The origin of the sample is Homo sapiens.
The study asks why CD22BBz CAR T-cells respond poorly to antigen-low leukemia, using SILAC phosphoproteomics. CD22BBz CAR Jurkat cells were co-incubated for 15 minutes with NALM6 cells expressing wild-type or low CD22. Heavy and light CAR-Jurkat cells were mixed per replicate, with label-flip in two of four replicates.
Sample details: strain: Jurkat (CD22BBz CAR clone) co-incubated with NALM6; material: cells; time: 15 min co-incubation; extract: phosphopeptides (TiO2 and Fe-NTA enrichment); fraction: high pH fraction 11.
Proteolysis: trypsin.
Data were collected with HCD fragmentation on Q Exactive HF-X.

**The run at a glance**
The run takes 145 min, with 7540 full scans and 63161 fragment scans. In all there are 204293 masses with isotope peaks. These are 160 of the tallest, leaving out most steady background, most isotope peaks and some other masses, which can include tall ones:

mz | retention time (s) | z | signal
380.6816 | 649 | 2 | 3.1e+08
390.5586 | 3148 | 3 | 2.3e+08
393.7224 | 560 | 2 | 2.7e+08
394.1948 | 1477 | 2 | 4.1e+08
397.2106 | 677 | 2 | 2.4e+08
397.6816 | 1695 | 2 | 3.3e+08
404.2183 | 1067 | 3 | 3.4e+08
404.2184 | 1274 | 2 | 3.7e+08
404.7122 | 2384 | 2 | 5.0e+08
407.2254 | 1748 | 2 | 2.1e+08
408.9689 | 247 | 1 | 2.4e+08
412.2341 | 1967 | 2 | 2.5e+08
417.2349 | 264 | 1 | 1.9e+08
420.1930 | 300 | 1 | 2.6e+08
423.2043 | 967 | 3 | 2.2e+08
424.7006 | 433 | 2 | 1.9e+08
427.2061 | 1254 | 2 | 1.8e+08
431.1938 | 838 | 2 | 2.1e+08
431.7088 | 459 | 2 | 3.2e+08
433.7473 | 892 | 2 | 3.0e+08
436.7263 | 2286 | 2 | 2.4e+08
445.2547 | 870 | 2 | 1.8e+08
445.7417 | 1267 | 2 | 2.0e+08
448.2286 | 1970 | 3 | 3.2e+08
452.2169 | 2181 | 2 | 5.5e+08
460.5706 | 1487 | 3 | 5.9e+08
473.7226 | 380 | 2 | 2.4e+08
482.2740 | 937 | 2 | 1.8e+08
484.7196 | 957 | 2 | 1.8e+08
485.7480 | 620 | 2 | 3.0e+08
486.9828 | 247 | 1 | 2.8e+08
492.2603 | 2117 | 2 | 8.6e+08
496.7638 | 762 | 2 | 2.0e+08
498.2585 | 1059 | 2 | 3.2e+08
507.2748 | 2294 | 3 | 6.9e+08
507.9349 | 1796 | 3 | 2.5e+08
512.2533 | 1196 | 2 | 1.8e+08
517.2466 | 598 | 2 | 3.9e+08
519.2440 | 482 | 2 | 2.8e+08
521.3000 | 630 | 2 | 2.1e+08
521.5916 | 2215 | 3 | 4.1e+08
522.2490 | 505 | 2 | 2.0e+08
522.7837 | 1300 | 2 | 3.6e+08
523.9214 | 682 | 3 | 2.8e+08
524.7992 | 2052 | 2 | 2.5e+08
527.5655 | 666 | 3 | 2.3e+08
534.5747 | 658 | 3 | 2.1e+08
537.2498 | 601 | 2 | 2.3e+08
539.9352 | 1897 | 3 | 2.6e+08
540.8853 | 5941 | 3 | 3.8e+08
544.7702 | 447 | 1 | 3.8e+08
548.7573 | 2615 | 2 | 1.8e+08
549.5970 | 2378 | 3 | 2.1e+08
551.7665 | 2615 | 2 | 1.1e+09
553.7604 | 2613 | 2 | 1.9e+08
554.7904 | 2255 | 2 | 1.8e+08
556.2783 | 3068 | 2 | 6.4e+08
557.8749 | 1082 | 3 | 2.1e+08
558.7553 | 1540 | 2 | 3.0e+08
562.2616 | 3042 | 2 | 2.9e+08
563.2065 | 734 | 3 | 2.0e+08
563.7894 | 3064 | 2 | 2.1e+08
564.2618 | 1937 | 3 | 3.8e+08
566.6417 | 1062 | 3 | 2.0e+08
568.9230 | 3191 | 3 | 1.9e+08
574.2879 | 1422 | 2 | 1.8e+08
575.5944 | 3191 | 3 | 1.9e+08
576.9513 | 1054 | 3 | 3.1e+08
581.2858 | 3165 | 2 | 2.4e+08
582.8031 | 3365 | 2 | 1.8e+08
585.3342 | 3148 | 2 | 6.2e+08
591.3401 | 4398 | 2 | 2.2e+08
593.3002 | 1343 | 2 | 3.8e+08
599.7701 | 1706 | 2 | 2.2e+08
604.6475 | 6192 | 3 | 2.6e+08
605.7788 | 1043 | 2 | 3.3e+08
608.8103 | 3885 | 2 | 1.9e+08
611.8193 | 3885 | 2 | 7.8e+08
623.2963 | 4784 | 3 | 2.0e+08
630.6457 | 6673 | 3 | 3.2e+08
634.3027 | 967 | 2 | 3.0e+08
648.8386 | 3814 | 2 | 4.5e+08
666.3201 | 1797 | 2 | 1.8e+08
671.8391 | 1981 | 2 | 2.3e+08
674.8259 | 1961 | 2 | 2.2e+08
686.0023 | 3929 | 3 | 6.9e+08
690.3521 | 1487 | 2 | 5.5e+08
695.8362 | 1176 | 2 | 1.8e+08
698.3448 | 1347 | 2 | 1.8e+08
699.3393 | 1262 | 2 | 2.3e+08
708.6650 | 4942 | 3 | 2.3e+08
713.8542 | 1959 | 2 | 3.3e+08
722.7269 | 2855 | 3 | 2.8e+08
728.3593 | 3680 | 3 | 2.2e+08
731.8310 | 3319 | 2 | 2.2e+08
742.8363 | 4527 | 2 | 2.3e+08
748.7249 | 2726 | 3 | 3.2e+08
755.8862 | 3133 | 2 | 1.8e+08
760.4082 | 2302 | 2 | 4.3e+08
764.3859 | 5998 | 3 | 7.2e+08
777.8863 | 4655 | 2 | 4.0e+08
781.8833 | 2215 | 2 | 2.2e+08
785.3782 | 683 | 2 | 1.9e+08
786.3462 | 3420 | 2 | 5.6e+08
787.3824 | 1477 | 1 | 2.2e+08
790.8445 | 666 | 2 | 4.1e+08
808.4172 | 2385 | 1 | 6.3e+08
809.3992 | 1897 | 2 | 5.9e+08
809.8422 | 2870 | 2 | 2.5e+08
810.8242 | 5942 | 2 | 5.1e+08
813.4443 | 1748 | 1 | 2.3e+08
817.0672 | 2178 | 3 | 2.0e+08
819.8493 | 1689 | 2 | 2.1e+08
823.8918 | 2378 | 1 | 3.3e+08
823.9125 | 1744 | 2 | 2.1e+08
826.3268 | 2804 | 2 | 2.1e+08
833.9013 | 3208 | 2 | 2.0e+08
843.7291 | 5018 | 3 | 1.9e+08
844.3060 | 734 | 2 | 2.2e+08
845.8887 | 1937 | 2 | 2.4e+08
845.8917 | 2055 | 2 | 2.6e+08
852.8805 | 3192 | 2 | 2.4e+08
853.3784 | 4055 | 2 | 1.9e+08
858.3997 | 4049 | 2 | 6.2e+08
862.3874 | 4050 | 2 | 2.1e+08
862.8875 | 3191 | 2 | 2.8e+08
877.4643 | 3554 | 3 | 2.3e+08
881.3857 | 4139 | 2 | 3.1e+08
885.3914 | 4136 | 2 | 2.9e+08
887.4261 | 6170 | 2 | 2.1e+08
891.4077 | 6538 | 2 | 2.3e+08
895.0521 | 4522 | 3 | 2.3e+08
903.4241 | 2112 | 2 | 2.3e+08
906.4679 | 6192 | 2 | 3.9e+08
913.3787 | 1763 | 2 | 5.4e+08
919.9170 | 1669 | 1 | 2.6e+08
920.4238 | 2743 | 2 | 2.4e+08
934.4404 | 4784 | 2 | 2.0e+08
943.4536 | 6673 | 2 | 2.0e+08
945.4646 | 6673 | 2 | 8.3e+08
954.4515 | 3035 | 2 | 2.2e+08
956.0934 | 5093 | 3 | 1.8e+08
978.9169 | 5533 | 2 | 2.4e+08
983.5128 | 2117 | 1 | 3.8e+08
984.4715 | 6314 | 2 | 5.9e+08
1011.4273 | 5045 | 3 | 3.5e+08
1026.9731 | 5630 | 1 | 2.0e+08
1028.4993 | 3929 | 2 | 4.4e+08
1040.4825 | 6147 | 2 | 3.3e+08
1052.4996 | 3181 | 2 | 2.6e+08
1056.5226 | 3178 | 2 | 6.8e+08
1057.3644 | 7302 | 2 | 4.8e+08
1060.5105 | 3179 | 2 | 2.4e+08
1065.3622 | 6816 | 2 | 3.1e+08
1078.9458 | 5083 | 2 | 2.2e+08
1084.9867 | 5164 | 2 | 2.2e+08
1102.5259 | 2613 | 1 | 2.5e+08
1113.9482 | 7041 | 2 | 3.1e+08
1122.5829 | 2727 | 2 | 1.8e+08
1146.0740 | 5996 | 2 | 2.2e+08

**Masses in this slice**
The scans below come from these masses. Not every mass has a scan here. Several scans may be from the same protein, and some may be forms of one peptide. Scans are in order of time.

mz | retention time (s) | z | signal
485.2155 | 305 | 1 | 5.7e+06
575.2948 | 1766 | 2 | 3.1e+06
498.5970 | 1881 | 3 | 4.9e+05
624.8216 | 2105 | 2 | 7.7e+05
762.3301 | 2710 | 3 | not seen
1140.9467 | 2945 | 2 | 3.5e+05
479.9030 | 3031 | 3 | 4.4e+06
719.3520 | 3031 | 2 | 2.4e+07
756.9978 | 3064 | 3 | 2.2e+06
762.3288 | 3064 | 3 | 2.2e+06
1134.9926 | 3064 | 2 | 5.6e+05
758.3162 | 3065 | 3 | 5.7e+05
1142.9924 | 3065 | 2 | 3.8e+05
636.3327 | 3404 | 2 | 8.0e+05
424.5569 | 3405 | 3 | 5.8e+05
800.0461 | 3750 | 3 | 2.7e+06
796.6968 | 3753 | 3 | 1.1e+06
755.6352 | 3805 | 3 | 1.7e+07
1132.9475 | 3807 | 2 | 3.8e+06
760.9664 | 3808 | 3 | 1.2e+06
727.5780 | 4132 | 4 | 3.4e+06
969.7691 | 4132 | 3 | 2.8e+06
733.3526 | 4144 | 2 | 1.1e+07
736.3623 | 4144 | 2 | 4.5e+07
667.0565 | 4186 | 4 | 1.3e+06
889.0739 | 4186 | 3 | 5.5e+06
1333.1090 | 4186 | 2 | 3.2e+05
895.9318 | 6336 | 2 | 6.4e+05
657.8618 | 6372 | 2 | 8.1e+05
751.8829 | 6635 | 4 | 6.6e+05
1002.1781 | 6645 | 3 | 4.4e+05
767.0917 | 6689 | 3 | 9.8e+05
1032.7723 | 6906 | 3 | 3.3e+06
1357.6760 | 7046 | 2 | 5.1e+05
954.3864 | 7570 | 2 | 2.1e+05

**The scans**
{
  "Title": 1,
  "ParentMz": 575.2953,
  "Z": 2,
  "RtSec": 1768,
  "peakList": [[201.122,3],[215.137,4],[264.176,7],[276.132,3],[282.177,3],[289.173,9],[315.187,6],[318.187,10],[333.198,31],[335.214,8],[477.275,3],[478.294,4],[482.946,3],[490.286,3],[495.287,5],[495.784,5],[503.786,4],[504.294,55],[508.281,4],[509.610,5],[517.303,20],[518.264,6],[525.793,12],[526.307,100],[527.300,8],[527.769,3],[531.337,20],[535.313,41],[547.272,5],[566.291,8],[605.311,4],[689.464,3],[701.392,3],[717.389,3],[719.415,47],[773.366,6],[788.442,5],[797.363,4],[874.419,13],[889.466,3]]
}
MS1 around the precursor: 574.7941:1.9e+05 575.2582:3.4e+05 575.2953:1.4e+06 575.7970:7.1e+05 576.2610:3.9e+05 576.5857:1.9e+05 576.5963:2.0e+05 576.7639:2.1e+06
Peptide call: R(+6)TS(ph)PSSLPGR(+6)
Posterior probability: 0.75
Alternatives: none close
Marked peaks: internal-SL (201.122), b2 (264.176), y3-17 (318.187), b3-98 (333.198), y3 (335.214), precursor-98^2+ (526.307), precursor-18^2+ (566.291), y7-18 (701.392), b7-98 (717.389), y7 (719.415), y8-98 (788.442), b7-18 (797.363), y9-98 (889.466)

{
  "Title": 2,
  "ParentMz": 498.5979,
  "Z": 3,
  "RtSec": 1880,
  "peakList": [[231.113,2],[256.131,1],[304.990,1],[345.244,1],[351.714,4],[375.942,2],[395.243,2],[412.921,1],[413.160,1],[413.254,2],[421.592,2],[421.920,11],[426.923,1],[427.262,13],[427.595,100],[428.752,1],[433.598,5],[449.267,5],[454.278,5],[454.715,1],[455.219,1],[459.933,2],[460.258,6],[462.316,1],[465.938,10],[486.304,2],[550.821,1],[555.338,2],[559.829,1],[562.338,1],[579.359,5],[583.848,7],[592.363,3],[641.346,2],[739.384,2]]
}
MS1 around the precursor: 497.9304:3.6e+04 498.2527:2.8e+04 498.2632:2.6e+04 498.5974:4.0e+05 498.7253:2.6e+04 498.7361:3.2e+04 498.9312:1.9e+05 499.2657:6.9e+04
Peptide call: DPGGR(+6)PS(ph)R(+6)PSTLR(+6)
Posterior probability: 0.70
Alternatives: none close
Marked peaks: y8-98^2+ (454.278), precursor-98^3+ (465.938), y5-17 (562.338), y5 (579.359), y11-98^2+ (592.363), y11^2+ (641.346)

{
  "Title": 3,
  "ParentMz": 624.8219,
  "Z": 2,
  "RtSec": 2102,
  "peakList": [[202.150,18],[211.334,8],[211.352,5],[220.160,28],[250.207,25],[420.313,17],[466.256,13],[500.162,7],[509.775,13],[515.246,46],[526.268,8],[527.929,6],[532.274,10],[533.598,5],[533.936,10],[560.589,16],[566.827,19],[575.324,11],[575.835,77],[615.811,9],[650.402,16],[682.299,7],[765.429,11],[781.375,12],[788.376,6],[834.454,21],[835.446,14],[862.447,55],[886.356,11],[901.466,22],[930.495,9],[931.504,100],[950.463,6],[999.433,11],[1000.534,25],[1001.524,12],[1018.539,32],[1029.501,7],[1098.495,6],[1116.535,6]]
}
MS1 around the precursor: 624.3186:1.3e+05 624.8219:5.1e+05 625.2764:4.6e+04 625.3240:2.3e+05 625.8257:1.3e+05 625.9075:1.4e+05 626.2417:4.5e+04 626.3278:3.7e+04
Peptide call: K(+4)SPS(ph)DTEGLVK(+4)
Posterior probability: 0.99
Alternatives: none close
Marked peaks: b2-18 (202.150), b2 (220.160), y2 (250.207), y4 (420.313), y9-98^2+ (466.256), y10-98^2+ (509.775), y9^2+ (515.246), precursor-98^2+ (575.835), precursor-18^2+ (615.811), y6 (650.402), y7 (765.429), b8-98 (788.376), y8-98 (834.454), b8 (886.356), b9-98 (901.466), y9-98 (931.504), b9 (999.433), b10-98 (1000.534), y10-98 (1018.539), b10 (1098.495)

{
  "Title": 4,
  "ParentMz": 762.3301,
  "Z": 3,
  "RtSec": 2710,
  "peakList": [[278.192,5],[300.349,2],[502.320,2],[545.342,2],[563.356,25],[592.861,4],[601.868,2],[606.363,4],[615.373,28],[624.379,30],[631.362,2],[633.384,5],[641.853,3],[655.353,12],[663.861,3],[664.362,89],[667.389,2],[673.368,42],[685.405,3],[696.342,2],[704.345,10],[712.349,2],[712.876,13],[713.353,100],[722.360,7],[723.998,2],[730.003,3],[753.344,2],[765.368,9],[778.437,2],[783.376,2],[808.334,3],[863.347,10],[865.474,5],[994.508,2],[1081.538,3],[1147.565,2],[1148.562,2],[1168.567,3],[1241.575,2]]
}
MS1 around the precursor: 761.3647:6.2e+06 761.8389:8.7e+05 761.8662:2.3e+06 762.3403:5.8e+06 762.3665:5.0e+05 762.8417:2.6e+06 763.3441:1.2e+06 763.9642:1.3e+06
Peptide call: R(+6)DQM(ox)EGS(ph)PNSSESFEHIAR(+6)
Posterior probability: 0.90
Alternatives: none close
Marked peaks: y4 (502.320), y5 (631.362), y6 (778.437), b7-98 (808.334), y7 (865.474), y8 (994.508), y9 (1081.538), y10 (1168.567)

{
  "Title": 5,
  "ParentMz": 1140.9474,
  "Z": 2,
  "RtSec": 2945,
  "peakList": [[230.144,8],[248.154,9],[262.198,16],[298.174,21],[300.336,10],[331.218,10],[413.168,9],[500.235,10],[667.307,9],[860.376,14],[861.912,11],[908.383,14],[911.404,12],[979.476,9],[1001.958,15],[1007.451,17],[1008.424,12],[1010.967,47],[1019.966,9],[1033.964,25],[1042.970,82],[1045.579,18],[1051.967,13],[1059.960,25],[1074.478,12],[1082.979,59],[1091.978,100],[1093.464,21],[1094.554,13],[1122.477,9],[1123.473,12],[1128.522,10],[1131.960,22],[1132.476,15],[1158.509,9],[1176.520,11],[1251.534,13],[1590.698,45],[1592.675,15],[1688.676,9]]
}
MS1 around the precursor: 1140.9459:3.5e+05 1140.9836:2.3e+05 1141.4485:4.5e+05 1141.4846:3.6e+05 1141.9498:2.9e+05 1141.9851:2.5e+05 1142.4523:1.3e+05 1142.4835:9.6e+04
Peptide call: R(+6)VS(ph)S(ph)DEEHTVDSC(cam)ISDM(ox)K(+4)
Posterior probability: 0.65
Alternatives: R(+6)VS(ph)SDEEHT(ph)VDSC(cam)ISDM(ox)K(+4) (confidence 0.15); R(+6)VSS(ph)DEEHT(ph)VDSC(cam)ISDM(ox)K(+4) (confidence 0.05)
Localization is not certain.
Marked peaks (first sequence): b2 (262.198), y2 (298.174), b3-98 (331.218), y4 (500.235), y7 (860.376), y8-64 (911.404), y9 (1074.478)

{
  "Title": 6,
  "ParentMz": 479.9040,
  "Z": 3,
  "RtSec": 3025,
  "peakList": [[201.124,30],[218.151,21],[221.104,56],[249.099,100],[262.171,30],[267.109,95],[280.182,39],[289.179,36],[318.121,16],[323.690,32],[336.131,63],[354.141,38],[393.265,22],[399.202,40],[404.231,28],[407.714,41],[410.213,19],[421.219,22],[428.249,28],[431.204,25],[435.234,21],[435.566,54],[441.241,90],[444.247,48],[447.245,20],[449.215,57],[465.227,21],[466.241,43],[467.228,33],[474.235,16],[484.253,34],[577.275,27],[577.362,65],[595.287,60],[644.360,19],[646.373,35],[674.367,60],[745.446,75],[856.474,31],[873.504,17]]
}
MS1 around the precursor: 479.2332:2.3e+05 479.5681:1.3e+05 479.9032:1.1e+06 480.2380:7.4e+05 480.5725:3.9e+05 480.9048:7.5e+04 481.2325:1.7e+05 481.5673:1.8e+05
Peptide call: EHSLQVS(ph)PSLEK(+4)
Posterior probability: 0.98
Alternatives: none close
Marked peaks: internal-SL (201.124), b2-18 (249.099), y2-18 (262.171), b2 (267.109), y2 (280.182), y5^2+ (289.179), y6-98^2+ (323.690), b3-18 (336.131), b3 (354.141), y3 (393.265), internal-SLQV (428.249), precursor-98^3+ (447.245), b4-18 (449.215), internal-HSLQ (466.241), b4 (467.228), b5-18 (577.275), b5 (595.287), y6-98 (646.373), y7-98 (745.446), y8-98 (873.504)

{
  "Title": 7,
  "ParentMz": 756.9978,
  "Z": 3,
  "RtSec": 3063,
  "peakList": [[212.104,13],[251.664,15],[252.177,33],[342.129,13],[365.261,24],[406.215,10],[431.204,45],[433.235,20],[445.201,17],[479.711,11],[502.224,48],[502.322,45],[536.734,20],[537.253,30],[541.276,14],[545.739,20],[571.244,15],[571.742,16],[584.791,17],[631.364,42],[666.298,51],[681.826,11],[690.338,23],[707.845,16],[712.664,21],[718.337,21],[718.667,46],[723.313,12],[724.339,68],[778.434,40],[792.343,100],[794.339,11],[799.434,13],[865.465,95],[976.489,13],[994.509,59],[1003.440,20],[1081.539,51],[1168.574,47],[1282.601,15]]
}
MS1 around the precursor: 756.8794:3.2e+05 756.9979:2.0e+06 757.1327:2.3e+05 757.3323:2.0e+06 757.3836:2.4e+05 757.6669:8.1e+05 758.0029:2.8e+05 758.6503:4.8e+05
Relative to scan 4, this peptide measures about 16.00 Da lighter. Shared peaks include that scan's y4, y5, y6, y7, y8, y9 and y10.
Peptide call: R(+6)DQMEGS(ph)PNSSESFEHIAR(+6)
Posterior probability: 0.99
Alternatives: none close
Marked peaks: internal-PN (212.104), y4^2+ (251.664), y2 (252.177), y3 (365.261), b3 (406.215), y7^2+ (433.235), b8-98^2+ (445.201), b9-98^2+ (502.224), y4 (502.322), b4 (537.253), y9^2+ (541.276), b10-98^2+ (545.739), y10^2+ (584.791), y5 (631.364), b5 (666.298), y12-17^2+ (681.826), y12^2+ (690.338), precursor-98^3+ (724.339), y6 (778.434), b7-98 (792.343), y7 (865.465), y8-18 (976.489), y8 (994.509), b9-98 (1003.440), y9 (1081.539), y10 (1168.574)

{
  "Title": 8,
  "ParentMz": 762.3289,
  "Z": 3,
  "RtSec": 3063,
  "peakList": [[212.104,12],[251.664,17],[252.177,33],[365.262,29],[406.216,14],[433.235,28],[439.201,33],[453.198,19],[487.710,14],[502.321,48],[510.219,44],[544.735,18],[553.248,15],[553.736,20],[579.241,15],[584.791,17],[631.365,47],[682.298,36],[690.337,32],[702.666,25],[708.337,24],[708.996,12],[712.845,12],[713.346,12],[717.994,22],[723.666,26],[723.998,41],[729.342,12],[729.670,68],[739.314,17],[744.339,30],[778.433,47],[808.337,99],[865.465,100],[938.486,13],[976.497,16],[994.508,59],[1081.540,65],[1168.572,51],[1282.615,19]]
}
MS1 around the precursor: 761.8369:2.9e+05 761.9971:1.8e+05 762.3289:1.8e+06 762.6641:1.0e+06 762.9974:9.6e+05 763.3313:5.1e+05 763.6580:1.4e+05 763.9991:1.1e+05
Same precursor as scan 4, but 6 min later. Shared peaks include scan 4's y4, y5, y6, y7, y8, y9 and y10.
Peptide call: R(+6)DQM(ox)EGS(ph)PNSSESFEHIAR(+6)
Posterior probability: 0.99
Alternatives: none close
Marked peaks: internal-PN (212.104), y4^2+ (251.664), y2 (252.177), y3 (365.262), b3 (406.216), y7^2+ (433.235), b8-98^2+ (453.198), y4 (502.321), b9-98^2+ (510.219), b4 (553.248), b10-98^2+ (553.736), y10^2+ (584.791), y5 (631.365), b5 (682.298), y12^2+ (690.337), precursor-98^3+ (729.670), b6 (739.314), y6 (778.433), b7-98 (808.337), y7 (865.465), y8-18 (976.497), y8 (994.508), y9 (1081.540), y10 (1168.572), y11 (1282.615)

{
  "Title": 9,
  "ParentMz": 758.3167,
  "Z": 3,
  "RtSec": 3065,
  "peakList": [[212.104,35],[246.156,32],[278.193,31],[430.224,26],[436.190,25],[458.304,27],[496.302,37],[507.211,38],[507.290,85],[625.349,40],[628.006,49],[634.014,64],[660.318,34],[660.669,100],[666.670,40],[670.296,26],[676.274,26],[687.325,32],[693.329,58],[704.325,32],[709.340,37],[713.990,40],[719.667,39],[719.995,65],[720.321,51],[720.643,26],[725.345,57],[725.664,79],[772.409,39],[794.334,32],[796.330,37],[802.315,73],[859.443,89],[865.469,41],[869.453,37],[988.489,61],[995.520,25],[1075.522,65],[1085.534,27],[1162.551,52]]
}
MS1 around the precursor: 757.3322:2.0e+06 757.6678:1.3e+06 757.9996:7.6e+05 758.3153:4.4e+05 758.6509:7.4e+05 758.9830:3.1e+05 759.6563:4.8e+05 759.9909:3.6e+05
Peptide call: RDQM(ox)EGS(ph)PNSSESFEHIAR
Posterior probability: 0.99
Alternatives: none close
Marked peaks: y2 (246.156), y7^2+ (430.224), y4 (496.302), b9-98^2+ (507.211), y5 (625.349), b5 (676.274), y12^2+ (687.325), precursor-98^3+ (725.664), y6 (772.409), b7-98 (802.315), y7 (859.443), y8 (988.489), y9 (1075.522), y10 (1162.551)

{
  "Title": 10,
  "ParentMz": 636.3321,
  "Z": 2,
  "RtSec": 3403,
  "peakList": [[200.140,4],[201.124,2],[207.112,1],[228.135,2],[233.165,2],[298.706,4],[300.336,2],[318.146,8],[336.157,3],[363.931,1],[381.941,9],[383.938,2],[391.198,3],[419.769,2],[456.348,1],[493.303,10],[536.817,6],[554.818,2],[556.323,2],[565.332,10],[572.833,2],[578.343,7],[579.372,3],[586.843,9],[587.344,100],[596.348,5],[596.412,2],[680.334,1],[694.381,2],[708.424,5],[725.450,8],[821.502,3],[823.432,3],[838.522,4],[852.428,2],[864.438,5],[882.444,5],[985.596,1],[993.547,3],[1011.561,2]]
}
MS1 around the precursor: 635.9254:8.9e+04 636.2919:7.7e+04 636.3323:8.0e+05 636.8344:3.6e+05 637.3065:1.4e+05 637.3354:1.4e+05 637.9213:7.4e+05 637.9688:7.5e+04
Peptide call: TSFLEGT(ph)LR(+6)R(+6)
Posterior probability: 0.99
Alternatives: none close
Marked peaks: y5-98^2+ (298.706), b3-18 (318.146), b3 (336.157), y7-98^2+ (419.769), y3 (456.348), y8-98^2+ (493.303), y9-98^2+ (536.817), precursor-98^2+ (587.344), y5-98 (596.412), y5 (694.381), y6-98 (725.450), y6 (823.432), y7-98 (838.522), y8-98 (985.596), b9-98 (993.547)

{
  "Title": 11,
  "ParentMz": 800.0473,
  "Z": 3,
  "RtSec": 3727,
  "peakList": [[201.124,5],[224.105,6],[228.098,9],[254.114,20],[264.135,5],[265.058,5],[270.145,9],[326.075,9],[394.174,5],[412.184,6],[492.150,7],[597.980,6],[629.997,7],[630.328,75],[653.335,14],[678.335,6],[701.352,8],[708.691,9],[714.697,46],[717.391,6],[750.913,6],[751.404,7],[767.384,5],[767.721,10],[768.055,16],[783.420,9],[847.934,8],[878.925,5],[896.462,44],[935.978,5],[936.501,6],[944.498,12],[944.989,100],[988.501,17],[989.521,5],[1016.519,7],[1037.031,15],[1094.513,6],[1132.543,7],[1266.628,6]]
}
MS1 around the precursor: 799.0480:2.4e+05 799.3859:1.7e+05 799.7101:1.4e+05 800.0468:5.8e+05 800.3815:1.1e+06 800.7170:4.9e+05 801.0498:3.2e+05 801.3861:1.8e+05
Peptide call: S(ph)ASPSPPESLVEEER(+6)PSGPGGGGK(+4)
Posterior probability: 0.45
Alternatives: SAS(ph)PSPPESLVEEER(+6)PSGPGGGGK(+4) (confidence 0.40)
Localization is not certain.
Marked peaks (first sequence): internal-SL (201.124), b3-98 (228.098), b3 (326.075), b5-98 (412.184), b5-18 (492.150), y9 (717.391), precursor-98^3+ (767.384), precursor-98^3+ isotope (767.721), precursor-98^3+ 2nd isotope (768.055), y16^2+ (783.420), y17^2+ (847.934), y18^2+ (896.462), y19-18^2+ (935.978), y19^2+ (944.989), y20^2+ (988.501), y21^2+ (1037.031), y13 (1266.628)

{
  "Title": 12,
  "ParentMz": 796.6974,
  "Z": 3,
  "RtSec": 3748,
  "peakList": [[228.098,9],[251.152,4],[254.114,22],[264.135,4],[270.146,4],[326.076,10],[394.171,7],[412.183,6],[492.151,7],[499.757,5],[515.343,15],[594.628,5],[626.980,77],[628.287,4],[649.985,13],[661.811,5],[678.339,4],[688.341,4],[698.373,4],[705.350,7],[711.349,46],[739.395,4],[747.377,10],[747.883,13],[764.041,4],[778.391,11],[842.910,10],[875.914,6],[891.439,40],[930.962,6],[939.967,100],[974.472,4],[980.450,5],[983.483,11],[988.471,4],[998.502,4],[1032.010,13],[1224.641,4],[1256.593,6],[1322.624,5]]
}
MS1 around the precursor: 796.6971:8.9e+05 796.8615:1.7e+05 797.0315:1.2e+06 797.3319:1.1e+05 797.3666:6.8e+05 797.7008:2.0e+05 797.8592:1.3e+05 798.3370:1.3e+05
Peptide call: SAS(ph)PSPPESLVEEERPSGPGGGGK
Posterior probability: 0.65
Alternatives: S(ph)ASPSPPESLVEEERPSGPGGGGK (confidence 0.25)
Localization is not certain.
Marked peaks (first sequence): b3-98 (228.098), b3 (326.076), b5-98 (412.183), b5-18 (492.151), y11^2+ (499.757), y14^2+ (678.339), y21^3+ (688.341), precursor-98^3+ (764.041), y16^2+ (778.391), y17^2+ (842.910), y18^2+ (891.439), y19-18^2+ (930.962), y19^2+ (939.967), y20-18^2+ (974.472), y20^2+ (983.483), y11 (998.502), y21^2+ (1032.010), y13 (1256.593)

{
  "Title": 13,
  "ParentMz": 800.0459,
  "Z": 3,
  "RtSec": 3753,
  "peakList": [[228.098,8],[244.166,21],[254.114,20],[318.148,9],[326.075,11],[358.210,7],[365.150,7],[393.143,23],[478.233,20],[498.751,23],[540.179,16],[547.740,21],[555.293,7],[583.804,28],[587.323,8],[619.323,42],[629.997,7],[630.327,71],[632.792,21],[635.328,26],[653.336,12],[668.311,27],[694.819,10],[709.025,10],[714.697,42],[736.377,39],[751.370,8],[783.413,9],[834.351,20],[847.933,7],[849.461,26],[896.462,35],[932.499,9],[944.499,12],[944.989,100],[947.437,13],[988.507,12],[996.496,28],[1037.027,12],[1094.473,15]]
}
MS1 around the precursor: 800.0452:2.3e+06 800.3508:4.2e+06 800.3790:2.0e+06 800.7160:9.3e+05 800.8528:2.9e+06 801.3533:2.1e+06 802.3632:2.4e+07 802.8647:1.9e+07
Peptide call: SAS(ph)PSPPESLVEEER(+6)PSGPGGGGK(+4)
Posterior probability: 0.60
Alternatives: S(ph)ASPSPPESLVEEER(+6)PSGPGGGGK(+4) (confidence 0.30)
Localization is not certain.
Marked peaks (first sequence): b3-98 (228.098), b3 (326.075), y16^2+ (783.413), y17^2+ (847.933), y18^2+ (896.462), y19^2+ (944.989), y20^2+ (988.507), y21^2+ (1037.027)

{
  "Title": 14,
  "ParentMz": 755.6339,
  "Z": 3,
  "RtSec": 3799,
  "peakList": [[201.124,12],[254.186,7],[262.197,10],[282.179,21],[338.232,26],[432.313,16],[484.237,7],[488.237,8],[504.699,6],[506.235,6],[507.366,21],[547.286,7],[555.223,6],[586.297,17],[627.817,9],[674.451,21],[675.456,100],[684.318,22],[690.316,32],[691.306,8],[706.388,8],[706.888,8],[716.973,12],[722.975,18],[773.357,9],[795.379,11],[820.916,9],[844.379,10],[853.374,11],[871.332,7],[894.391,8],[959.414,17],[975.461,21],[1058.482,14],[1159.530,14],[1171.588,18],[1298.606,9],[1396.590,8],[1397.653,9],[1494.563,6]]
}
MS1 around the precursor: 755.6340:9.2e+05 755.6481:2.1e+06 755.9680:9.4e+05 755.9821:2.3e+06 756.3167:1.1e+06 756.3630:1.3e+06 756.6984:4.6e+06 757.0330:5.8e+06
Peptide call: R(+6)VS(ph)S(ph)DEEHTVDSC(cam)ISDMK(+4)
Posterior probability: 0.90
Alternatives: none close
Marked peaks: b2 (262.197), y2 (282.179), y4 (484.237), b8-98^2+ (504.699), b9-98^2+ (555.223), precursor-98^3+ (722.975), y7 (844.379), b7-98 (871.332), y8 (959.414), y9 (1058.482), y10 (1159.530)

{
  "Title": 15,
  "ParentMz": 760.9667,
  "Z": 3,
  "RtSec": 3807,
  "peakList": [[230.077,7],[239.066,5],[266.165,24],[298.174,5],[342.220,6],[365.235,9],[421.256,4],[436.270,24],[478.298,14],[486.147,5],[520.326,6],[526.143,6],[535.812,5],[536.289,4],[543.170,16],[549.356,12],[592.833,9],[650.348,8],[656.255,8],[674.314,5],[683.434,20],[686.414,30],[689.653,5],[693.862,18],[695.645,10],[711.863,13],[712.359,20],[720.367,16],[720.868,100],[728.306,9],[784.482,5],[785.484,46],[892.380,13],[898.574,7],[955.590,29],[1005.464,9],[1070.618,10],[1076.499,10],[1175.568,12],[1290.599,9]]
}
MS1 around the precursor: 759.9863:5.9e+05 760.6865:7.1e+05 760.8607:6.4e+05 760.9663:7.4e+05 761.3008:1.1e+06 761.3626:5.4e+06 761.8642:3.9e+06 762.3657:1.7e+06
Peptide call: no confident match

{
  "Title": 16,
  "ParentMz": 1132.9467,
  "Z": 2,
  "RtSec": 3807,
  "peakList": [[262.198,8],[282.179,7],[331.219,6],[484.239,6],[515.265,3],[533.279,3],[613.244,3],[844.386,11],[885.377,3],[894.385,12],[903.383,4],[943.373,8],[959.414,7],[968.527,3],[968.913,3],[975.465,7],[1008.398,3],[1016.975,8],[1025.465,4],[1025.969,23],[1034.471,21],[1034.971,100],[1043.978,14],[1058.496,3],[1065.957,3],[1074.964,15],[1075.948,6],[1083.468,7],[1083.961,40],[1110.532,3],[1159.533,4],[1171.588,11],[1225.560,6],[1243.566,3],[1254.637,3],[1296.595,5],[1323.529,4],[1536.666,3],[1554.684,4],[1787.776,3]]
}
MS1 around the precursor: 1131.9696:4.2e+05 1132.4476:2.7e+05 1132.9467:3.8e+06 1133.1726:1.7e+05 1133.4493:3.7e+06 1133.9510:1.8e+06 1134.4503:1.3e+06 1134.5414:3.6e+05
The same neutral mass as scan 14, in a different charge state and at about the same time. Shared peaks include that scan's b2, y2, y4, y7, y8 and y10.
Peptide call: R(+6)VS(ph)S(ph)DEEHTVDSC(cam)ISDMK(+4)
Posterior probability: 0.99
Alternatives: none close
Marked peaks: b2 (262.198), y2 (282.179), b3-98 (331.219), y4 (484.239), b5-98 (613.244), y7 (844.386), b16-98^2+ (943.373), y8 (959.414), b8-98 (1008.398), precursor-98^2+ (1083.961), y10 (1159.533), y11 (1296.595), b11-98 (1323.529), y13-18 (1536.666), y13 (1554.684)

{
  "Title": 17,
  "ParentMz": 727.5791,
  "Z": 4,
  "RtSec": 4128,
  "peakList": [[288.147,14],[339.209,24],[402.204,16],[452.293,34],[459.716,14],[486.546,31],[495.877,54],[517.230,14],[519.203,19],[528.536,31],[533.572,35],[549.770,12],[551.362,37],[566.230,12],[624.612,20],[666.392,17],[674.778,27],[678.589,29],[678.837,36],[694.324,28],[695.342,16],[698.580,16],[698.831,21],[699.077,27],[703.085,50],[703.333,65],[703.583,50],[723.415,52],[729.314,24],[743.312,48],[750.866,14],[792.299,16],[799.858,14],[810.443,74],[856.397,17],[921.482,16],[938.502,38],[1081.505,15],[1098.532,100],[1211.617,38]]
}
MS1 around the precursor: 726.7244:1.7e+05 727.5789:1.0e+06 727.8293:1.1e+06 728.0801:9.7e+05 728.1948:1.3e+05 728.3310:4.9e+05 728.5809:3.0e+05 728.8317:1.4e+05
Peptide call: R(+6)T(ph)R(+6)S(ph)VEDDEEGHLIC(cam)QSGDVLSAR(+6)
Posterior probability: 0.99
Alternatives: none close
Marked peaks: b4-98^2+ (288.147), y3 (339.209), b6-98^2+ (402.204), y4 (452.293), b7-98^2+ (459.716), b8-98^2+ (517.230), b12^3+ (528.536), y10^2+ (549.770), y5 (551.362), b13^3+ (566.230), y6 (666.392), b11-98^2+ (674.778), precursor-98^4+ (703.085), precursor-98^4+ isotope (703.333), precursor-98^4+ 2nd isotope (703.583), y7 (723.415), b12-98^2+ (743.312), b12^2+ (792.299), b13-98^2+ (799.858), y8 (810.443), b14-98^2+ (856.397), y9-17 (921.482), y9 (938.502), y10-17 (1081.505), y10 (1098.532), y11 (1211.617)

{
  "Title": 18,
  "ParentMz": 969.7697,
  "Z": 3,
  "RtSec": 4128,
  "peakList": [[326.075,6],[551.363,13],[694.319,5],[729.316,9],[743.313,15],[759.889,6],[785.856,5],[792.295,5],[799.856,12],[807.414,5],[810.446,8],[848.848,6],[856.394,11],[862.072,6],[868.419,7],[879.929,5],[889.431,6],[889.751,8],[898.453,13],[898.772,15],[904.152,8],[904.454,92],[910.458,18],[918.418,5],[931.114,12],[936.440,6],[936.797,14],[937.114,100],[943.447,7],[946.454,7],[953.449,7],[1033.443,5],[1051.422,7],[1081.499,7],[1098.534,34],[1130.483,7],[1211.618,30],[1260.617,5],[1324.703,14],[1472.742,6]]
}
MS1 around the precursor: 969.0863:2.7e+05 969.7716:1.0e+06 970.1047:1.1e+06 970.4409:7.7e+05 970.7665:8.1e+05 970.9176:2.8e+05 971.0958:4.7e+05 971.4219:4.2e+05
Same neutral mass as scan 17, at another charge and at about the same time. The peaks in common include scan 17's b12^2+, y5, y8, y10 and y11.
Peptide call: R(+6)T(ph)R(+6)S(ph)VEDDEEGHLIC(cam)QSGDVLSAR(+6)
Posterior probability: 0.90
Alternatives: none close
Marked peaks: y5 (551.363), b12-98^2+ (743.313), y14^2+ (759.889), b12^2+ (792.295), b13-98^2+ (799.856), y8 (810.446), b13^2+ (848.848), b14-98^2+ (856.394), y16-18^2+ (879.929), b7-98 (918.418), precursor-98^3+ (937.114), y17^2+ (946.454), b8-98 (1033.443), y10-17 (1081.499), y10 (1098.534), y11 (1211.618), y12 (1324.703)

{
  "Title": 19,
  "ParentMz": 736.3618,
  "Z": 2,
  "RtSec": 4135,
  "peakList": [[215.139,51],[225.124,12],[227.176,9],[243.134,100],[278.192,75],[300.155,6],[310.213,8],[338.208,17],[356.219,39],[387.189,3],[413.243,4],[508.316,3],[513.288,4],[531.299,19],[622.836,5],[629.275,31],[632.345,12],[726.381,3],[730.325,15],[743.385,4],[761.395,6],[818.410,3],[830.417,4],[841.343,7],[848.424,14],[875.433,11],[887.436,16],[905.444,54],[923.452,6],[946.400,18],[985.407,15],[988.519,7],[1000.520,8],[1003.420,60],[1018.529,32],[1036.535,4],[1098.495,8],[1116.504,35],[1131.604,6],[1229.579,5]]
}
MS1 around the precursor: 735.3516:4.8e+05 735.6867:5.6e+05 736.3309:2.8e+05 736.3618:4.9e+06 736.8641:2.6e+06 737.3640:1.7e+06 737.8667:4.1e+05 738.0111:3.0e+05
Peptide call: ELILGSETPSS(ph)PR(+6)
Posterior probability: 0.90
Alternatives: ELILGSETPS(ph)SPR(+6) (confidence 0.05)
Localization is not certain.
Marked peaks (first sequence): a2 (215.139), b2-18 (225.124), internal-LI (227.176), b2 (243.134), y2 (278.192), b3-18 (338.208), b3 (356.219), internal-LGSE (387.189), b5-18 (508.316), y5-98 (531.299), y5 (629.275), y6-98 (632.345), y6 (730.325), y7-98 (761.395), y8-98 (848.424), y9-98 (905.444), y8 (946.400), y9-18 (985.407), y9 (1003.420), y10-98 (1018.529), y10-18 (1098.495), y10 (1116.504), y11-98 (1131.604), y11 (1229.579)

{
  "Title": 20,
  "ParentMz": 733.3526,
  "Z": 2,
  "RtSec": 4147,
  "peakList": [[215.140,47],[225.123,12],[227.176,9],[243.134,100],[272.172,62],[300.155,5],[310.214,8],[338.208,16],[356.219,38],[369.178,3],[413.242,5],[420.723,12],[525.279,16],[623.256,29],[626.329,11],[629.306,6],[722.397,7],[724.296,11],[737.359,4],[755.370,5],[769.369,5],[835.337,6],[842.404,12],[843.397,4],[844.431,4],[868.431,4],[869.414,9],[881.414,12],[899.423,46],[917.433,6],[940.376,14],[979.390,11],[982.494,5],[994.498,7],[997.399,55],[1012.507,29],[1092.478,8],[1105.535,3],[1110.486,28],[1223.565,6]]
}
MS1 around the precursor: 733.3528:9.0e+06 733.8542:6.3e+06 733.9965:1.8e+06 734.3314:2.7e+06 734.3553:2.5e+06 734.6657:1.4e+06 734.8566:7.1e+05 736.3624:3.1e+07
Compared with scan 19, this peptide measures about 6.02 Da lighter. Recurring here: scan 19's b2 and b3. Moved by the same mass: scan 19's y2 to 272.172, y5 to 623.256, y6 to 724.296, y8 to 940.376, y9 to 997.399.
Peptide call: ELILGSETPSS(ph)PR
Posterior probability: 0.90
Alternatives: ELILGSETPS(ph)SPR (confidence 0.05)
Localization is not certain.
Marked peaks (first sequence): a2 (215.140), b2-18 (225.123), internal-LI (227.176), b2 (243.134), y2 (272.172), b3-18 (338.208), b3 (356.219), y5-98 (525.279), y5 (623.256), y6-98 (626.329), y6 (724.296), y7-98 (755.370), y7-18 (835.337), y8-98 (842.404), y9-98 (899.423), y8 (940.376), y9-18 (979.390), y9 (997.399), y10-98 (1012.507), y10-18 (1092.478), y10 (1110.486), y11 (1223.565)

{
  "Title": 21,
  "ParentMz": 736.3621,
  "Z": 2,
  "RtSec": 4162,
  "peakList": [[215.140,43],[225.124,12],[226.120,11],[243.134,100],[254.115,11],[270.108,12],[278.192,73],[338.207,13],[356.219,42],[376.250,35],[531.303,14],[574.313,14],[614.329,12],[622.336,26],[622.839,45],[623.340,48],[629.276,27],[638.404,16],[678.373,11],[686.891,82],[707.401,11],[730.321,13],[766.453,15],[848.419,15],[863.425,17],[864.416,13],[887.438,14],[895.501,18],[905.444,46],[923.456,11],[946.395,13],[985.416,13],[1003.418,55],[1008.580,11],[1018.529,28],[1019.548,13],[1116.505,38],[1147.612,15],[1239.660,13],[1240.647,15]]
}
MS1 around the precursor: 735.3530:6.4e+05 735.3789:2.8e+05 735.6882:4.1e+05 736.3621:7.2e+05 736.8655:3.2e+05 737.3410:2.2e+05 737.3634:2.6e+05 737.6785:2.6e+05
The same precursor as scan 19 and at about the same time. The peaks in common include scan 19's b2, b3, y2, y5, y6, y8, y9 and y10.
Peptide call: ELILGSETPSS(ph)PR(+6)
Posterior probability: 0.90
Alternatives: ELILGSETPS(ph)SPR(+6) (confidence 0.10)
Localization is not certain.
Marked peaks (first sequence): a2 (215.140), b2-18 (225.124), b2 (243.134), y2 (278.192), b3-18 (338.207), b3 (356.219), y5-98 (531.303), y5 (629.276), y6 (730.321), y8-98 (848.419), y9-98 (905.444), y8 (946.395), y9-18 (985.416), y9 (1003.418), y10-98 (1018.529), y10 (1116.505)

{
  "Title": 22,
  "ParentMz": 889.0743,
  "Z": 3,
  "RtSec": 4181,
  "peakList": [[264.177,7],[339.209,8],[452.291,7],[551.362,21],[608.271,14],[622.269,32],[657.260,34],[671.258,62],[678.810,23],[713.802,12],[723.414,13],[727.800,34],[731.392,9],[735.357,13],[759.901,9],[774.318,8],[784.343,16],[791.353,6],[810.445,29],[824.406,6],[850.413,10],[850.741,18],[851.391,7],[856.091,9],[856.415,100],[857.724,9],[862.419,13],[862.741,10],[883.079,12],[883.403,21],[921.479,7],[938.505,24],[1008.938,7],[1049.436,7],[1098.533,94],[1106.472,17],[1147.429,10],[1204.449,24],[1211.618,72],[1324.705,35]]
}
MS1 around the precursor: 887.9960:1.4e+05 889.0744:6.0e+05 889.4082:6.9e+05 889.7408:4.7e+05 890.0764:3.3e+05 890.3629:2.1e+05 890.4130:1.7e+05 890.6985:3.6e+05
Relative to scan 18, this peptide measures about 242.09 Da lighter. The peaks in common include scan 18's y5, y8, y10, y11, y12 and y14^2+. Shifted by that mass, divided by the ion's charge: scan 18's b12^2+ to 671.258 (b11^2+ here), b13^2+ to 727.800 (b12^2+ here).
Peptide call: TR(+6)S(ph)VEDDEEGHLIC(cam)QSGDVLSAR(+6)
Posterior probability: 0.95
Alternatives: none close
Marked peaks: b2 (264.177), y3 (339.209), y4 (452.291), y5 (551.362), b11-98^2+ (622.269), b11^2+ (671.258), b12-98^2+ (678.810), y7 (723.414), b12^2+ (727.800), y13^2+ (731.392), b13-98^2+ (735.357), y14^2+ (759.901), b6 (774.318), b13^2+ (784.343), y8 (810.445), precursor-98^3+ (856.415), precursor-18^3+ (883.079), precursor-17^3+ (883.403), y9-17 (921.479), y9 (938.505), b18-98^2+ (1008.938), y10 (1098.533), b10-98 (1106.472), b9 (1147.429), b10 (1204.449), y11 (1211.618), y12 (1324.705)

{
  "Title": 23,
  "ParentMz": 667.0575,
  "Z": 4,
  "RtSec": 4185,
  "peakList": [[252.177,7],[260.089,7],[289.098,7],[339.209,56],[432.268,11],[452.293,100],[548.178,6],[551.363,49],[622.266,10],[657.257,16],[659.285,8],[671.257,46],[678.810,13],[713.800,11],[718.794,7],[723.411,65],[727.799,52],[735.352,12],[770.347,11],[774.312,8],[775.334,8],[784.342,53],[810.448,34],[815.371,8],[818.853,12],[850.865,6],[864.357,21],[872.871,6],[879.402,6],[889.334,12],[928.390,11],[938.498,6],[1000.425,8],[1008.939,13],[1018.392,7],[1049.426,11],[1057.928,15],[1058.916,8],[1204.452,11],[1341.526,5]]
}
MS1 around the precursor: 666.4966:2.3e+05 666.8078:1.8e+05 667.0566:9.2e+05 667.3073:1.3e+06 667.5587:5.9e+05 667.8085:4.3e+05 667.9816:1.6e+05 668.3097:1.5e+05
Same neutral mass as scan 22, in a different charge state and at about the same time. Shared peaks include scan 22's b12^2+, b13^2+, y3, y4, y5, y7, y8 and y9.
Peptide call: TR(+6)S(ph)VEDDEEGHLIC(cam)QSGDVLSAR(+6)
Posterior probability: 0.95
Alternatives: none close
Marked peaks: y2 (252.177), internal-SGD (260.089), internal-C(cam)Q (289.098), y3 (339.209), b4-98 (432.268), y4 (452.293), y5 (551.363), b11-98^2+ (622.266), b5 (659.285), b11^2+ (671.257), b12-98^2+ (678.810), b12-18^2+ (718.794), y7 (723.411), b12^2+ (727.799), b13-98^2+ (735.352), b6 (774.312), b13-18^2+ (775.334), b13^2+ (784.342), y8 (810.448), b14-98^2+ (815.371), b14^2+ (864.357), b15-98^2+ (879.402), b7 (889.334), b15^2+ (928.390), y9 (938.498), b17^2+ (1000.425), b18-98^2+ (1008.939), b8 (1018.392), b18-17^2+ (1049.426), b18^2+ (1057.928), b10 (1204.452), b11 (1341.526)

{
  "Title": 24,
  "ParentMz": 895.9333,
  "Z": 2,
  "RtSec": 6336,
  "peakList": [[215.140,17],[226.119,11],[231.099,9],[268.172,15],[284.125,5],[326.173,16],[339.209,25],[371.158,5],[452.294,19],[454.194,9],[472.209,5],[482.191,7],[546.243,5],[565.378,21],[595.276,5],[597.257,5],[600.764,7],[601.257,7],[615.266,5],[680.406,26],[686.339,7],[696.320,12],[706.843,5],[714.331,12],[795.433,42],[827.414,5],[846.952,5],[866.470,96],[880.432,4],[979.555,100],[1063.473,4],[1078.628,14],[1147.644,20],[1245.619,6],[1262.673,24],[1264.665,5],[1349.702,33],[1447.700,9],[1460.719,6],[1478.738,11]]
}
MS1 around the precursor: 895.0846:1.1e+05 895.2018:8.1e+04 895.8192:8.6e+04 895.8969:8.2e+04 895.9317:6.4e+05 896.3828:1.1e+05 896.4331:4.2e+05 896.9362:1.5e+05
Peptide call: LTESDS(ph)VLADDILASR(+6)
Posterior probability: 0.99
Alternatives: none close
Marked peaks: b2 (215.140), internal-TE (231.099), y2 (268.172), b3-18 (326.173), y3 (339.209), y4 (452.294), b5 (546.243), y5 (565.378), b6-98 (615.266), y6 (680.406), b7-98 (714.331), y7 (795.433), b8-98 (827.414), precursor-98^2+ (846.952), y8 (866.470), y9 (979.555), y10 (1078.628), y11-98 (1147.644), y11 (1245.619), y12-98 (1262.673), y13-98 (1349.702), y14-98 (1478.738)

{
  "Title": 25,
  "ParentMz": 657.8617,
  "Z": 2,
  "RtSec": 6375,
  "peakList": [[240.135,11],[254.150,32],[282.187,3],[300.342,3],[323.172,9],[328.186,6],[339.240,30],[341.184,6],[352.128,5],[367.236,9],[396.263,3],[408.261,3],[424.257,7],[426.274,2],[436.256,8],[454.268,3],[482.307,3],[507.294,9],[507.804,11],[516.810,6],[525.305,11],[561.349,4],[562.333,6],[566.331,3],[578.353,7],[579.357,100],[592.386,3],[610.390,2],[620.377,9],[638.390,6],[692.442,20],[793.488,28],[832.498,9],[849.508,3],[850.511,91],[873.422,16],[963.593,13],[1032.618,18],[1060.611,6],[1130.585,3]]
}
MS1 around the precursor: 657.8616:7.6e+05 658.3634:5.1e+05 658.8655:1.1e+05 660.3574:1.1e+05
Peptide call: ALS(ph)LGTIPSLTR(+6)
Posterior probability: 0.99
Alternatives: none close
Marked peaks: b3-98 (254.150), y2 (282.187), b3 (352.128), b4-98 (367.236), b5-98 (424.257), y4 (482.307), y10-98^2+ (516.810), b6-98 (525.305), y5-18 (561.349), y5-17 (562.333), y5 (579.357), b7-98 (638.390), y6 (692.442), y7 (793.488), y8-18 (832.498), y8 (850.511), y9 (963.593), y10-98 (1032.618), y10 (1130.585)

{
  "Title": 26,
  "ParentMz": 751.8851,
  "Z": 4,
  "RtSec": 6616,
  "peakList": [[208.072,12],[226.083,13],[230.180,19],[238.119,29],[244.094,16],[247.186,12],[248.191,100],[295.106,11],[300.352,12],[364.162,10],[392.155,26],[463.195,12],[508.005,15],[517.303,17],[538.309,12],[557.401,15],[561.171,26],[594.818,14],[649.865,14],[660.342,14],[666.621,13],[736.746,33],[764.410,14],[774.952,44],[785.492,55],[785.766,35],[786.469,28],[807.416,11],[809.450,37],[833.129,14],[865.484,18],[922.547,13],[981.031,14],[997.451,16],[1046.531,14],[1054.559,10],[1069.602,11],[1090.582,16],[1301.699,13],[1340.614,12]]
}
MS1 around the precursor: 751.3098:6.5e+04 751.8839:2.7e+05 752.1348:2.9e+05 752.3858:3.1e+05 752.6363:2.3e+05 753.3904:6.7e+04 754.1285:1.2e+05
Peptide call: ENS(ph)PAAFPDR(+6)EGVPPTALFHPMPVLPK(+4)
Posterior probability: 0.90
Alternatives: none close
Marked peaks: b2-18 (226.083), y2-18 (230.180), b2 (244.094), y2 (248.191), internal-PMPVL (538.309), y5 (557.401), b5-18 (561.171), internal-PDR(+6)EGV (660.342), y20^3+ (736.746), y14^2+ (774.952), y7 (785.492), y21^3+ (785.766), y22^3+ (809.450), y23^3+ (833.129), y24^3+ (865.484), y8 (922.547)

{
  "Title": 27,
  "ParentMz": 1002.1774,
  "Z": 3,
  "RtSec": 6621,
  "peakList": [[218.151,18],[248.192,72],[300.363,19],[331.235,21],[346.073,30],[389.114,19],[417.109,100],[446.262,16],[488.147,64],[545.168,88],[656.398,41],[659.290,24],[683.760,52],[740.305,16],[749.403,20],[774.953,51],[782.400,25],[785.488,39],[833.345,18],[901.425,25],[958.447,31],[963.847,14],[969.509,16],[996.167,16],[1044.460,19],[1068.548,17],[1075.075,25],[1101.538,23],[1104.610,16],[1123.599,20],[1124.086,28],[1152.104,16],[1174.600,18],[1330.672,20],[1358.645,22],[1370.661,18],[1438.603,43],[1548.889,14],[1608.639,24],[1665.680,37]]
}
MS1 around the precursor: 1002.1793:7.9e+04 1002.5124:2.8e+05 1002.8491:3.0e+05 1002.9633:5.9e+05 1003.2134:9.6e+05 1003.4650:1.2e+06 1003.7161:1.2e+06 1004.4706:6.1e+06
The same neutral mass as scan 26, in a different charge state and at about the same time. Shared peaks include scan 26's y2, y7 and y14^2+.
Peptide call: ENS(ph)PAAFPDR(+6)EGVPPTALFHPMPVLPK(+4)
Posterior probability: 0.60
Alternatives: none close
Marked peaks: y2 (248.192), y14^2+ (774.953), y7 (785.488), precursor-98^3+ (969.509), precursor-18^3+ (996.167), y20^2+ (1104.610), b13-98 (1358.645), b25-17^2+ (1370.661), b13-18 (1438.603), y14 (1548.889)

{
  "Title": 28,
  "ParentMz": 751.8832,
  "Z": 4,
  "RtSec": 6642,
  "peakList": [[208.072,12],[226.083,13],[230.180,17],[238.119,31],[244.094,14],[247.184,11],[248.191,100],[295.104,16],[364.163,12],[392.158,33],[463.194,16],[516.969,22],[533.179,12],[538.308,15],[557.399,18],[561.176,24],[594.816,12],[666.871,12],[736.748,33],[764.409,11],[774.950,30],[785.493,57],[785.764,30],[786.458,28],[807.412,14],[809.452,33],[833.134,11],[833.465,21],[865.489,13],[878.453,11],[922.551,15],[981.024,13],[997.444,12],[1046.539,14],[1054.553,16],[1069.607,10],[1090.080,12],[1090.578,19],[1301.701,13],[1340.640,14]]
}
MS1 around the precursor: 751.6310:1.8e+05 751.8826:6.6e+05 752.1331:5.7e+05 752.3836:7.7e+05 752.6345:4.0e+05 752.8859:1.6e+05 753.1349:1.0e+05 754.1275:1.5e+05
Same precursor as scan 26 and at about the same time. Shared peaks include that scan's y7, y8, y14^2+, y20^3+, y21^3+, y22^3+, y23^3+ and y24^3+.
Peptide call: ENS(ph)PAAFPDR(+6)EGVPPTALFHPMPVLPK(+4)
Posterior probability: 0.90
Alternatives: none close
Marked peaks: b2-18 (226.083), y2-18 (230.180), b2 (244.094), y2 (248.191), y14^3+ (516.969), internal-PMPVL (538.308), y5 (557.399), b5-18 (561.176), y20^3+ (736.748), y14^2+ (774.950), y7 (785.493), y21^3+ (785.764), y22^3+ (809.452), y23^3+ (833.134), y23^3+ isotope (833.465), y24^3+ (865.489), y8 (922.551), y9 (1069.607)

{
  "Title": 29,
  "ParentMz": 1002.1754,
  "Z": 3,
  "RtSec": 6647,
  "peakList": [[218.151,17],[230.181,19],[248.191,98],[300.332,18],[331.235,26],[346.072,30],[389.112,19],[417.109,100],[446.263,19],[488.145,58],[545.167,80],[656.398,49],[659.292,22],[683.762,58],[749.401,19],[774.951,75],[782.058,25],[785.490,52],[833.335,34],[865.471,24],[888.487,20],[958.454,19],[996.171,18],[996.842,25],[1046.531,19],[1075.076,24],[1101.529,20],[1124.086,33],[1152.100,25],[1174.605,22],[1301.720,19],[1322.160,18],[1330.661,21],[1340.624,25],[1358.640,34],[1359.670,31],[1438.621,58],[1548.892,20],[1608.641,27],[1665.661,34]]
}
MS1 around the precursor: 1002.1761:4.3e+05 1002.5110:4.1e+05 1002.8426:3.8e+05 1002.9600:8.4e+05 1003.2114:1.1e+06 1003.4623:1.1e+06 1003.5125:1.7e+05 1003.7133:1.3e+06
Same neutral mass as scan 28, at another charge and at about the same time. Recurring here: scan 28's y2, y7 and y14^2+.
Peptide call: ENS(ph)PAAFPDR(+6)EGVPPTALFHPMPVLPK(+4)
Posterior probability: 0.60
Alternatives: none close
Marked peaks: y2-18 (230.181), y2 (248.191), y14^2+ (774.951), y7 (785.490), precursor-18^3+ (996.171), b20-18^2+ (1101.529), b13-98 (1358.640), b13-18 (1438.621), y14 (1548.892)

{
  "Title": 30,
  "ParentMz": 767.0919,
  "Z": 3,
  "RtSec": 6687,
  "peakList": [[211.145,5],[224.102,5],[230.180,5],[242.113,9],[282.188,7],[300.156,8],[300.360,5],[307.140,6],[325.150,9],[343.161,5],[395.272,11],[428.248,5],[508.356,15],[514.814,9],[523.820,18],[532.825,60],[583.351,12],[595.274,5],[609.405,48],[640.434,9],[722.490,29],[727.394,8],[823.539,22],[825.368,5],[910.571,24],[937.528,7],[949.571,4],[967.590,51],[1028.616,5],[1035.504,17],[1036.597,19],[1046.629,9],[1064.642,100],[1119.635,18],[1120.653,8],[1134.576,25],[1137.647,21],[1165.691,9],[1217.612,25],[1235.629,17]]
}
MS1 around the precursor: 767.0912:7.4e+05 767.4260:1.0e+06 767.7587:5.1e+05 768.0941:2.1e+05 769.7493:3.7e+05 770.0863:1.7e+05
Peptide call: GELES(ph)PK(+4)PLVTPGSTLTLLTR(+6)
Posterior probability: 0.99
Alternatives: none close
Marked peaks: internal-PL (211.145), internal-PGS-18 (224.102), internal-PK(+4) (230.180), internal-PGS (242.113), y2 (282.188), b3 (300.156), internal-TPGS (343.161), y3 (395.272), y4 (508.356), y10-18^2+ (523.820), y10^2+ (532.825), y11^2+ (583.351), b6-98 (595.274), y5 (609.405), internal-PK(+4)PLVT (640.434), y6 (722.490), b7-98 (727.394), y7 (823.539), b7 (825.368), y8 (910.571), b9-98 (937.528), y9-18 (949.571), y9 (967.590), b9 (1035.504), b10-98 (1036.597), y10-18 (1046.629), y10 (1064.642), b10 (1134.576), b11-98 (1137.647), y11 (1165.691), b11-18 (1217.612), b11 (1235.629)

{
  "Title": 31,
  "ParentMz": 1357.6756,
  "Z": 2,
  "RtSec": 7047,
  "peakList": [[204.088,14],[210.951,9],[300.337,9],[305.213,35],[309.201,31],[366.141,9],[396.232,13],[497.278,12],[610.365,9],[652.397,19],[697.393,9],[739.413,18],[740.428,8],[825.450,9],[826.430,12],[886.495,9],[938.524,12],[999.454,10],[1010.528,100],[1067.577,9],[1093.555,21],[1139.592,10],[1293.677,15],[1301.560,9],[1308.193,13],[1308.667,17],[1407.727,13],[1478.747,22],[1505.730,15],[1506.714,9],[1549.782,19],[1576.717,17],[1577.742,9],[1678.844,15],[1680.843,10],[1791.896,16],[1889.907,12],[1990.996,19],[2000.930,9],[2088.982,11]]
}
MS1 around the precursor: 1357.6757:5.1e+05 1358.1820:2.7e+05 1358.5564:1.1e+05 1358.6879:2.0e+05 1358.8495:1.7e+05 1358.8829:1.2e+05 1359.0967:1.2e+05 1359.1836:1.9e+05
Peptide call: VGQDLLAQLEAANSLT(ph)PSSELTSQR(+6)
Posterior probability: 0.95
Alternatives: none close
Marked peaks: y2 (309.201), y3 (396.232), y4 (497.278), y5 (610.365), b7 (697.393), y6 (739.413), b8 (825.450), y7 (826.430), b9 (938.524), y9 (1010.528), b10 (1067.577), y10-98 (1093.555), y12-98 (1293.677), precursor-98^2+ (1308.667), y13-98 (1407.727), y14-98 (1478.747), y13 (1505.730), y15-98 (1549.782), y14 (1576.717), y16-98 (1678.844), y17-98 (1791.896), y17 (1889.907), y19-98 (1990.996), y18-17 (2000.930), y19 (2088.982)

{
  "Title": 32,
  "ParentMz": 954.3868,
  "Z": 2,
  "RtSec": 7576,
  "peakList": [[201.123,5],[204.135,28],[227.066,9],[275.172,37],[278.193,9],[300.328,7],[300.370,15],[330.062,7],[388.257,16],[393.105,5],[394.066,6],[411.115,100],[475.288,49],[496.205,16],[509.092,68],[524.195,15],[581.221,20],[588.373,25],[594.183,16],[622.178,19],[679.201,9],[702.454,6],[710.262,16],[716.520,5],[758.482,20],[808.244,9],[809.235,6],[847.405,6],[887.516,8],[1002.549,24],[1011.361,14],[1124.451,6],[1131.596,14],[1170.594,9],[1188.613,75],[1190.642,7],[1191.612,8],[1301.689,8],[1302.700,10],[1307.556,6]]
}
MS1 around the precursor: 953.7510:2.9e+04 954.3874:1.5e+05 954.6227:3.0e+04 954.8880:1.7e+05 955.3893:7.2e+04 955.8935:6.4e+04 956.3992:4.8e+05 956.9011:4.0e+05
Peptide call: (ac)-S(ph)DS(ph)DLGEDEGLLSLAGK
Posterior probability: 0.99
Alternatives: none close
Marked peaks: internal-LS (201.123), y2 (204.135), b2-98 (227.066), y3 (275.172), y4 (388.257), b3-98 (394.066), y5 (475.288), b4-98 (509.092), y6 (588.373), b5-98 (622.178), b6-98 (679.201), y8 (758.482), b7-98 (808.244), y9 (887.516), y10 (1002.549), y11 (1131.596), y12-18 (1170.594), y12 (1188.613), y13 (1301.689), y13 isotope (1302.700)

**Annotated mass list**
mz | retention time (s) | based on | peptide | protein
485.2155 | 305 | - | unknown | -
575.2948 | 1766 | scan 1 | R(+6)TS(ph)PSSLPGR(+6) (uncertain) | TMEM201, if the peptide is right
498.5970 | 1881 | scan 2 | DPGGR(+6)PS(ph)R(+6)PSTLR(+6) (uncertain) | PRRC2C, if the peptide is right
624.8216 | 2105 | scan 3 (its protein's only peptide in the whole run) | K(+4)SPS(ph)DTEGLVK(+4) | MPZL1 (rests on one peptide)
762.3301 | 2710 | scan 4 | R(+6)DQM(ox)EGS(ph)PNSSESFEHIAR(+6) | PRRC2C
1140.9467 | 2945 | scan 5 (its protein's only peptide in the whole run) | R(+6)VS(ph)S(ph)DEEHTVDSC(cam)ISDM(ox)K(+4) (site uncertain) | USP34 (rests on one peptide)
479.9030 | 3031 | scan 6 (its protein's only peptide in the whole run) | EHSLQVS(ph)PSLEK(+4) | KIF20A (rests on one peptide)
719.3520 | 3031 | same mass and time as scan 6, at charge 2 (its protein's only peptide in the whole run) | EHSLQVS(ph)PSLEK(+4) | KIF20A (rests on one peptide)
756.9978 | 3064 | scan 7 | R(+6)DQMEGS(ph)PNSSESFEHIAR(+6) | PRRC2C
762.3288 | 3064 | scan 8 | R(+6)DQM(ox)EGS(ph)PNSSESFEHIAR(+6) | PRRC2C
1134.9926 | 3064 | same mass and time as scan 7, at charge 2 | R(+6)DQMEGS(ph)PNSSESFEHIAR(+6) | PRRC2C
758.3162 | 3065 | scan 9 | RDQM(ox)EGS(ph)PNSSESFEHIAR | PRRC2C
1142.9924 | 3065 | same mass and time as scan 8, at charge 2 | R(+6)DQM(ox)EGS(ph)PNSSESFEHIAR(+6) | PRRC2C
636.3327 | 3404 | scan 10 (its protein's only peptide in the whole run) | TSFLEGT(ph)LR(+6)R(+6) | MYO10 (rests on one peptide)
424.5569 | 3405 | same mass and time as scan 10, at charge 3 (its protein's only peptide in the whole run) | TSFLEGT(ph)LR(+6)R(+6) | MYO10 (rests on one peptide)
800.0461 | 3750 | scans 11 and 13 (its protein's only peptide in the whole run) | SAS(ph)PSPPESLVEEER(+6)PSGPGGGGK(+4) (site uncertain) | TLE2 (rests on one peptide)
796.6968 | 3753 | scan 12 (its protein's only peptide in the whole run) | SAS(ph)PSPPESLVEEERPSGPGGGGK (site uncertain) | TLE2 (rests on one peptide)
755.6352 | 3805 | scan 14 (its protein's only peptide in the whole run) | R(+6)VS(ph)S(ph)DEEHTVDSC(cam)ISDMK(+4) | USP34 (rests on one peptide)
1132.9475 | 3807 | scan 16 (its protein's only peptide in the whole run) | R(+6)VS(ph)S(ph)DEEHTVDSC(cam)ISDMK(+4) | USP34 (rests on one peptide)
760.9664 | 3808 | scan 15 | unknown | -
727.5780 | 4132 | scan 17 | R(+6)T(ph)R(+6)S(ph)VEDDEEGHLIC(cam)QSGDVLSAR(+6) | CLK1
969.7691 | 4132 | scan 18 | R(+6)T(ph)R(+6)S(ph)VEDDEEGHLIC(cam)QSGDVLSAR(+6) | CLK1
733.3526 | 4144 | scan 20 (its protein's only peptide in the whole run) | ELILGSETPSS(ph)PR (site uncertain) | ACD (rests on one peptide)
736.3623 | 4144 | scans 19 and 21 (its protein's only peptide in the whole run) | ELILGSETPSS(ph)PR(+6) (site uncertain) | ACD (rests on one peptide)
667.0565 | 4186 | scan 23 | TR(+6)S(ph)VEDDEEGHLIC(cam)QSGDVLSAR(+6) | CLK1
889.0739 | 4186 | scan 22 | TR(+6)S(ph)VEDDEEGHLIC(cam)QSGDVLSAR(+6) | CLK1
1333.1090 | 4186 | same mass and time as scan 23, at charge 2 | TR(+6)S(ph)VEDDEEGHLIC(cam)QSGDVLSAR(+6) | CLK1
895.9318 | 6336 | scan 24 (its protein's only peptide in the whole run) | LTESDS(ph)VLADDILASR(+6) | LMTK2 (rests on one peptide)
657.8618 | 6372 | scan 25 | ALS(ph)LGTIPSLTR(+6) | TMEM201
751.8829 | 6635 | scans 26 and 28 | ENS(ph)PAAFPDR(+6)EGVPPTALFHPMPVLPK(+4) | CTDP1
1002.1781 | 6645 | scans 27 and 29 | ENS(ph)PAAFPDR(+6)EGVPPTALFHPMPVLPK(+4) (uncertain) | CTDP1, if the peptide is right
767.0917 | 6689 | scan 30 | GELES(ph)PK(+4)PLVTPGSTLTLLTR(+6) | TGIF2
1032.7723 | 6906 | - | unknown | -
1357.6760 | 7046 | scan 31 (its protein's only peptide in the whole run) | VGQDLLAQLEAANSLT(ph)PSSELTSQR(+6) | ZXDA (or a close relative) (rests on one peptide)
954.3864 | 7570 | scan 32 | (ac)-S(ph)DS(ph)DLGEDEGLLSLAGK | TGIF2

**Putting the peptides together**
- Scans 17, 18, 22 and 23: 2 peptides of Dual specificity protein kinase CLK1 (CLK1, P49759). These scans cover residues 137-160 of its 484 residues.
- Scans 30 and 32: 2 peptides of Homeobox protein TGIF2 (TGIF2, Q9GZN2). These scans cover residues 2-18 and 149-169 of its 237 residues.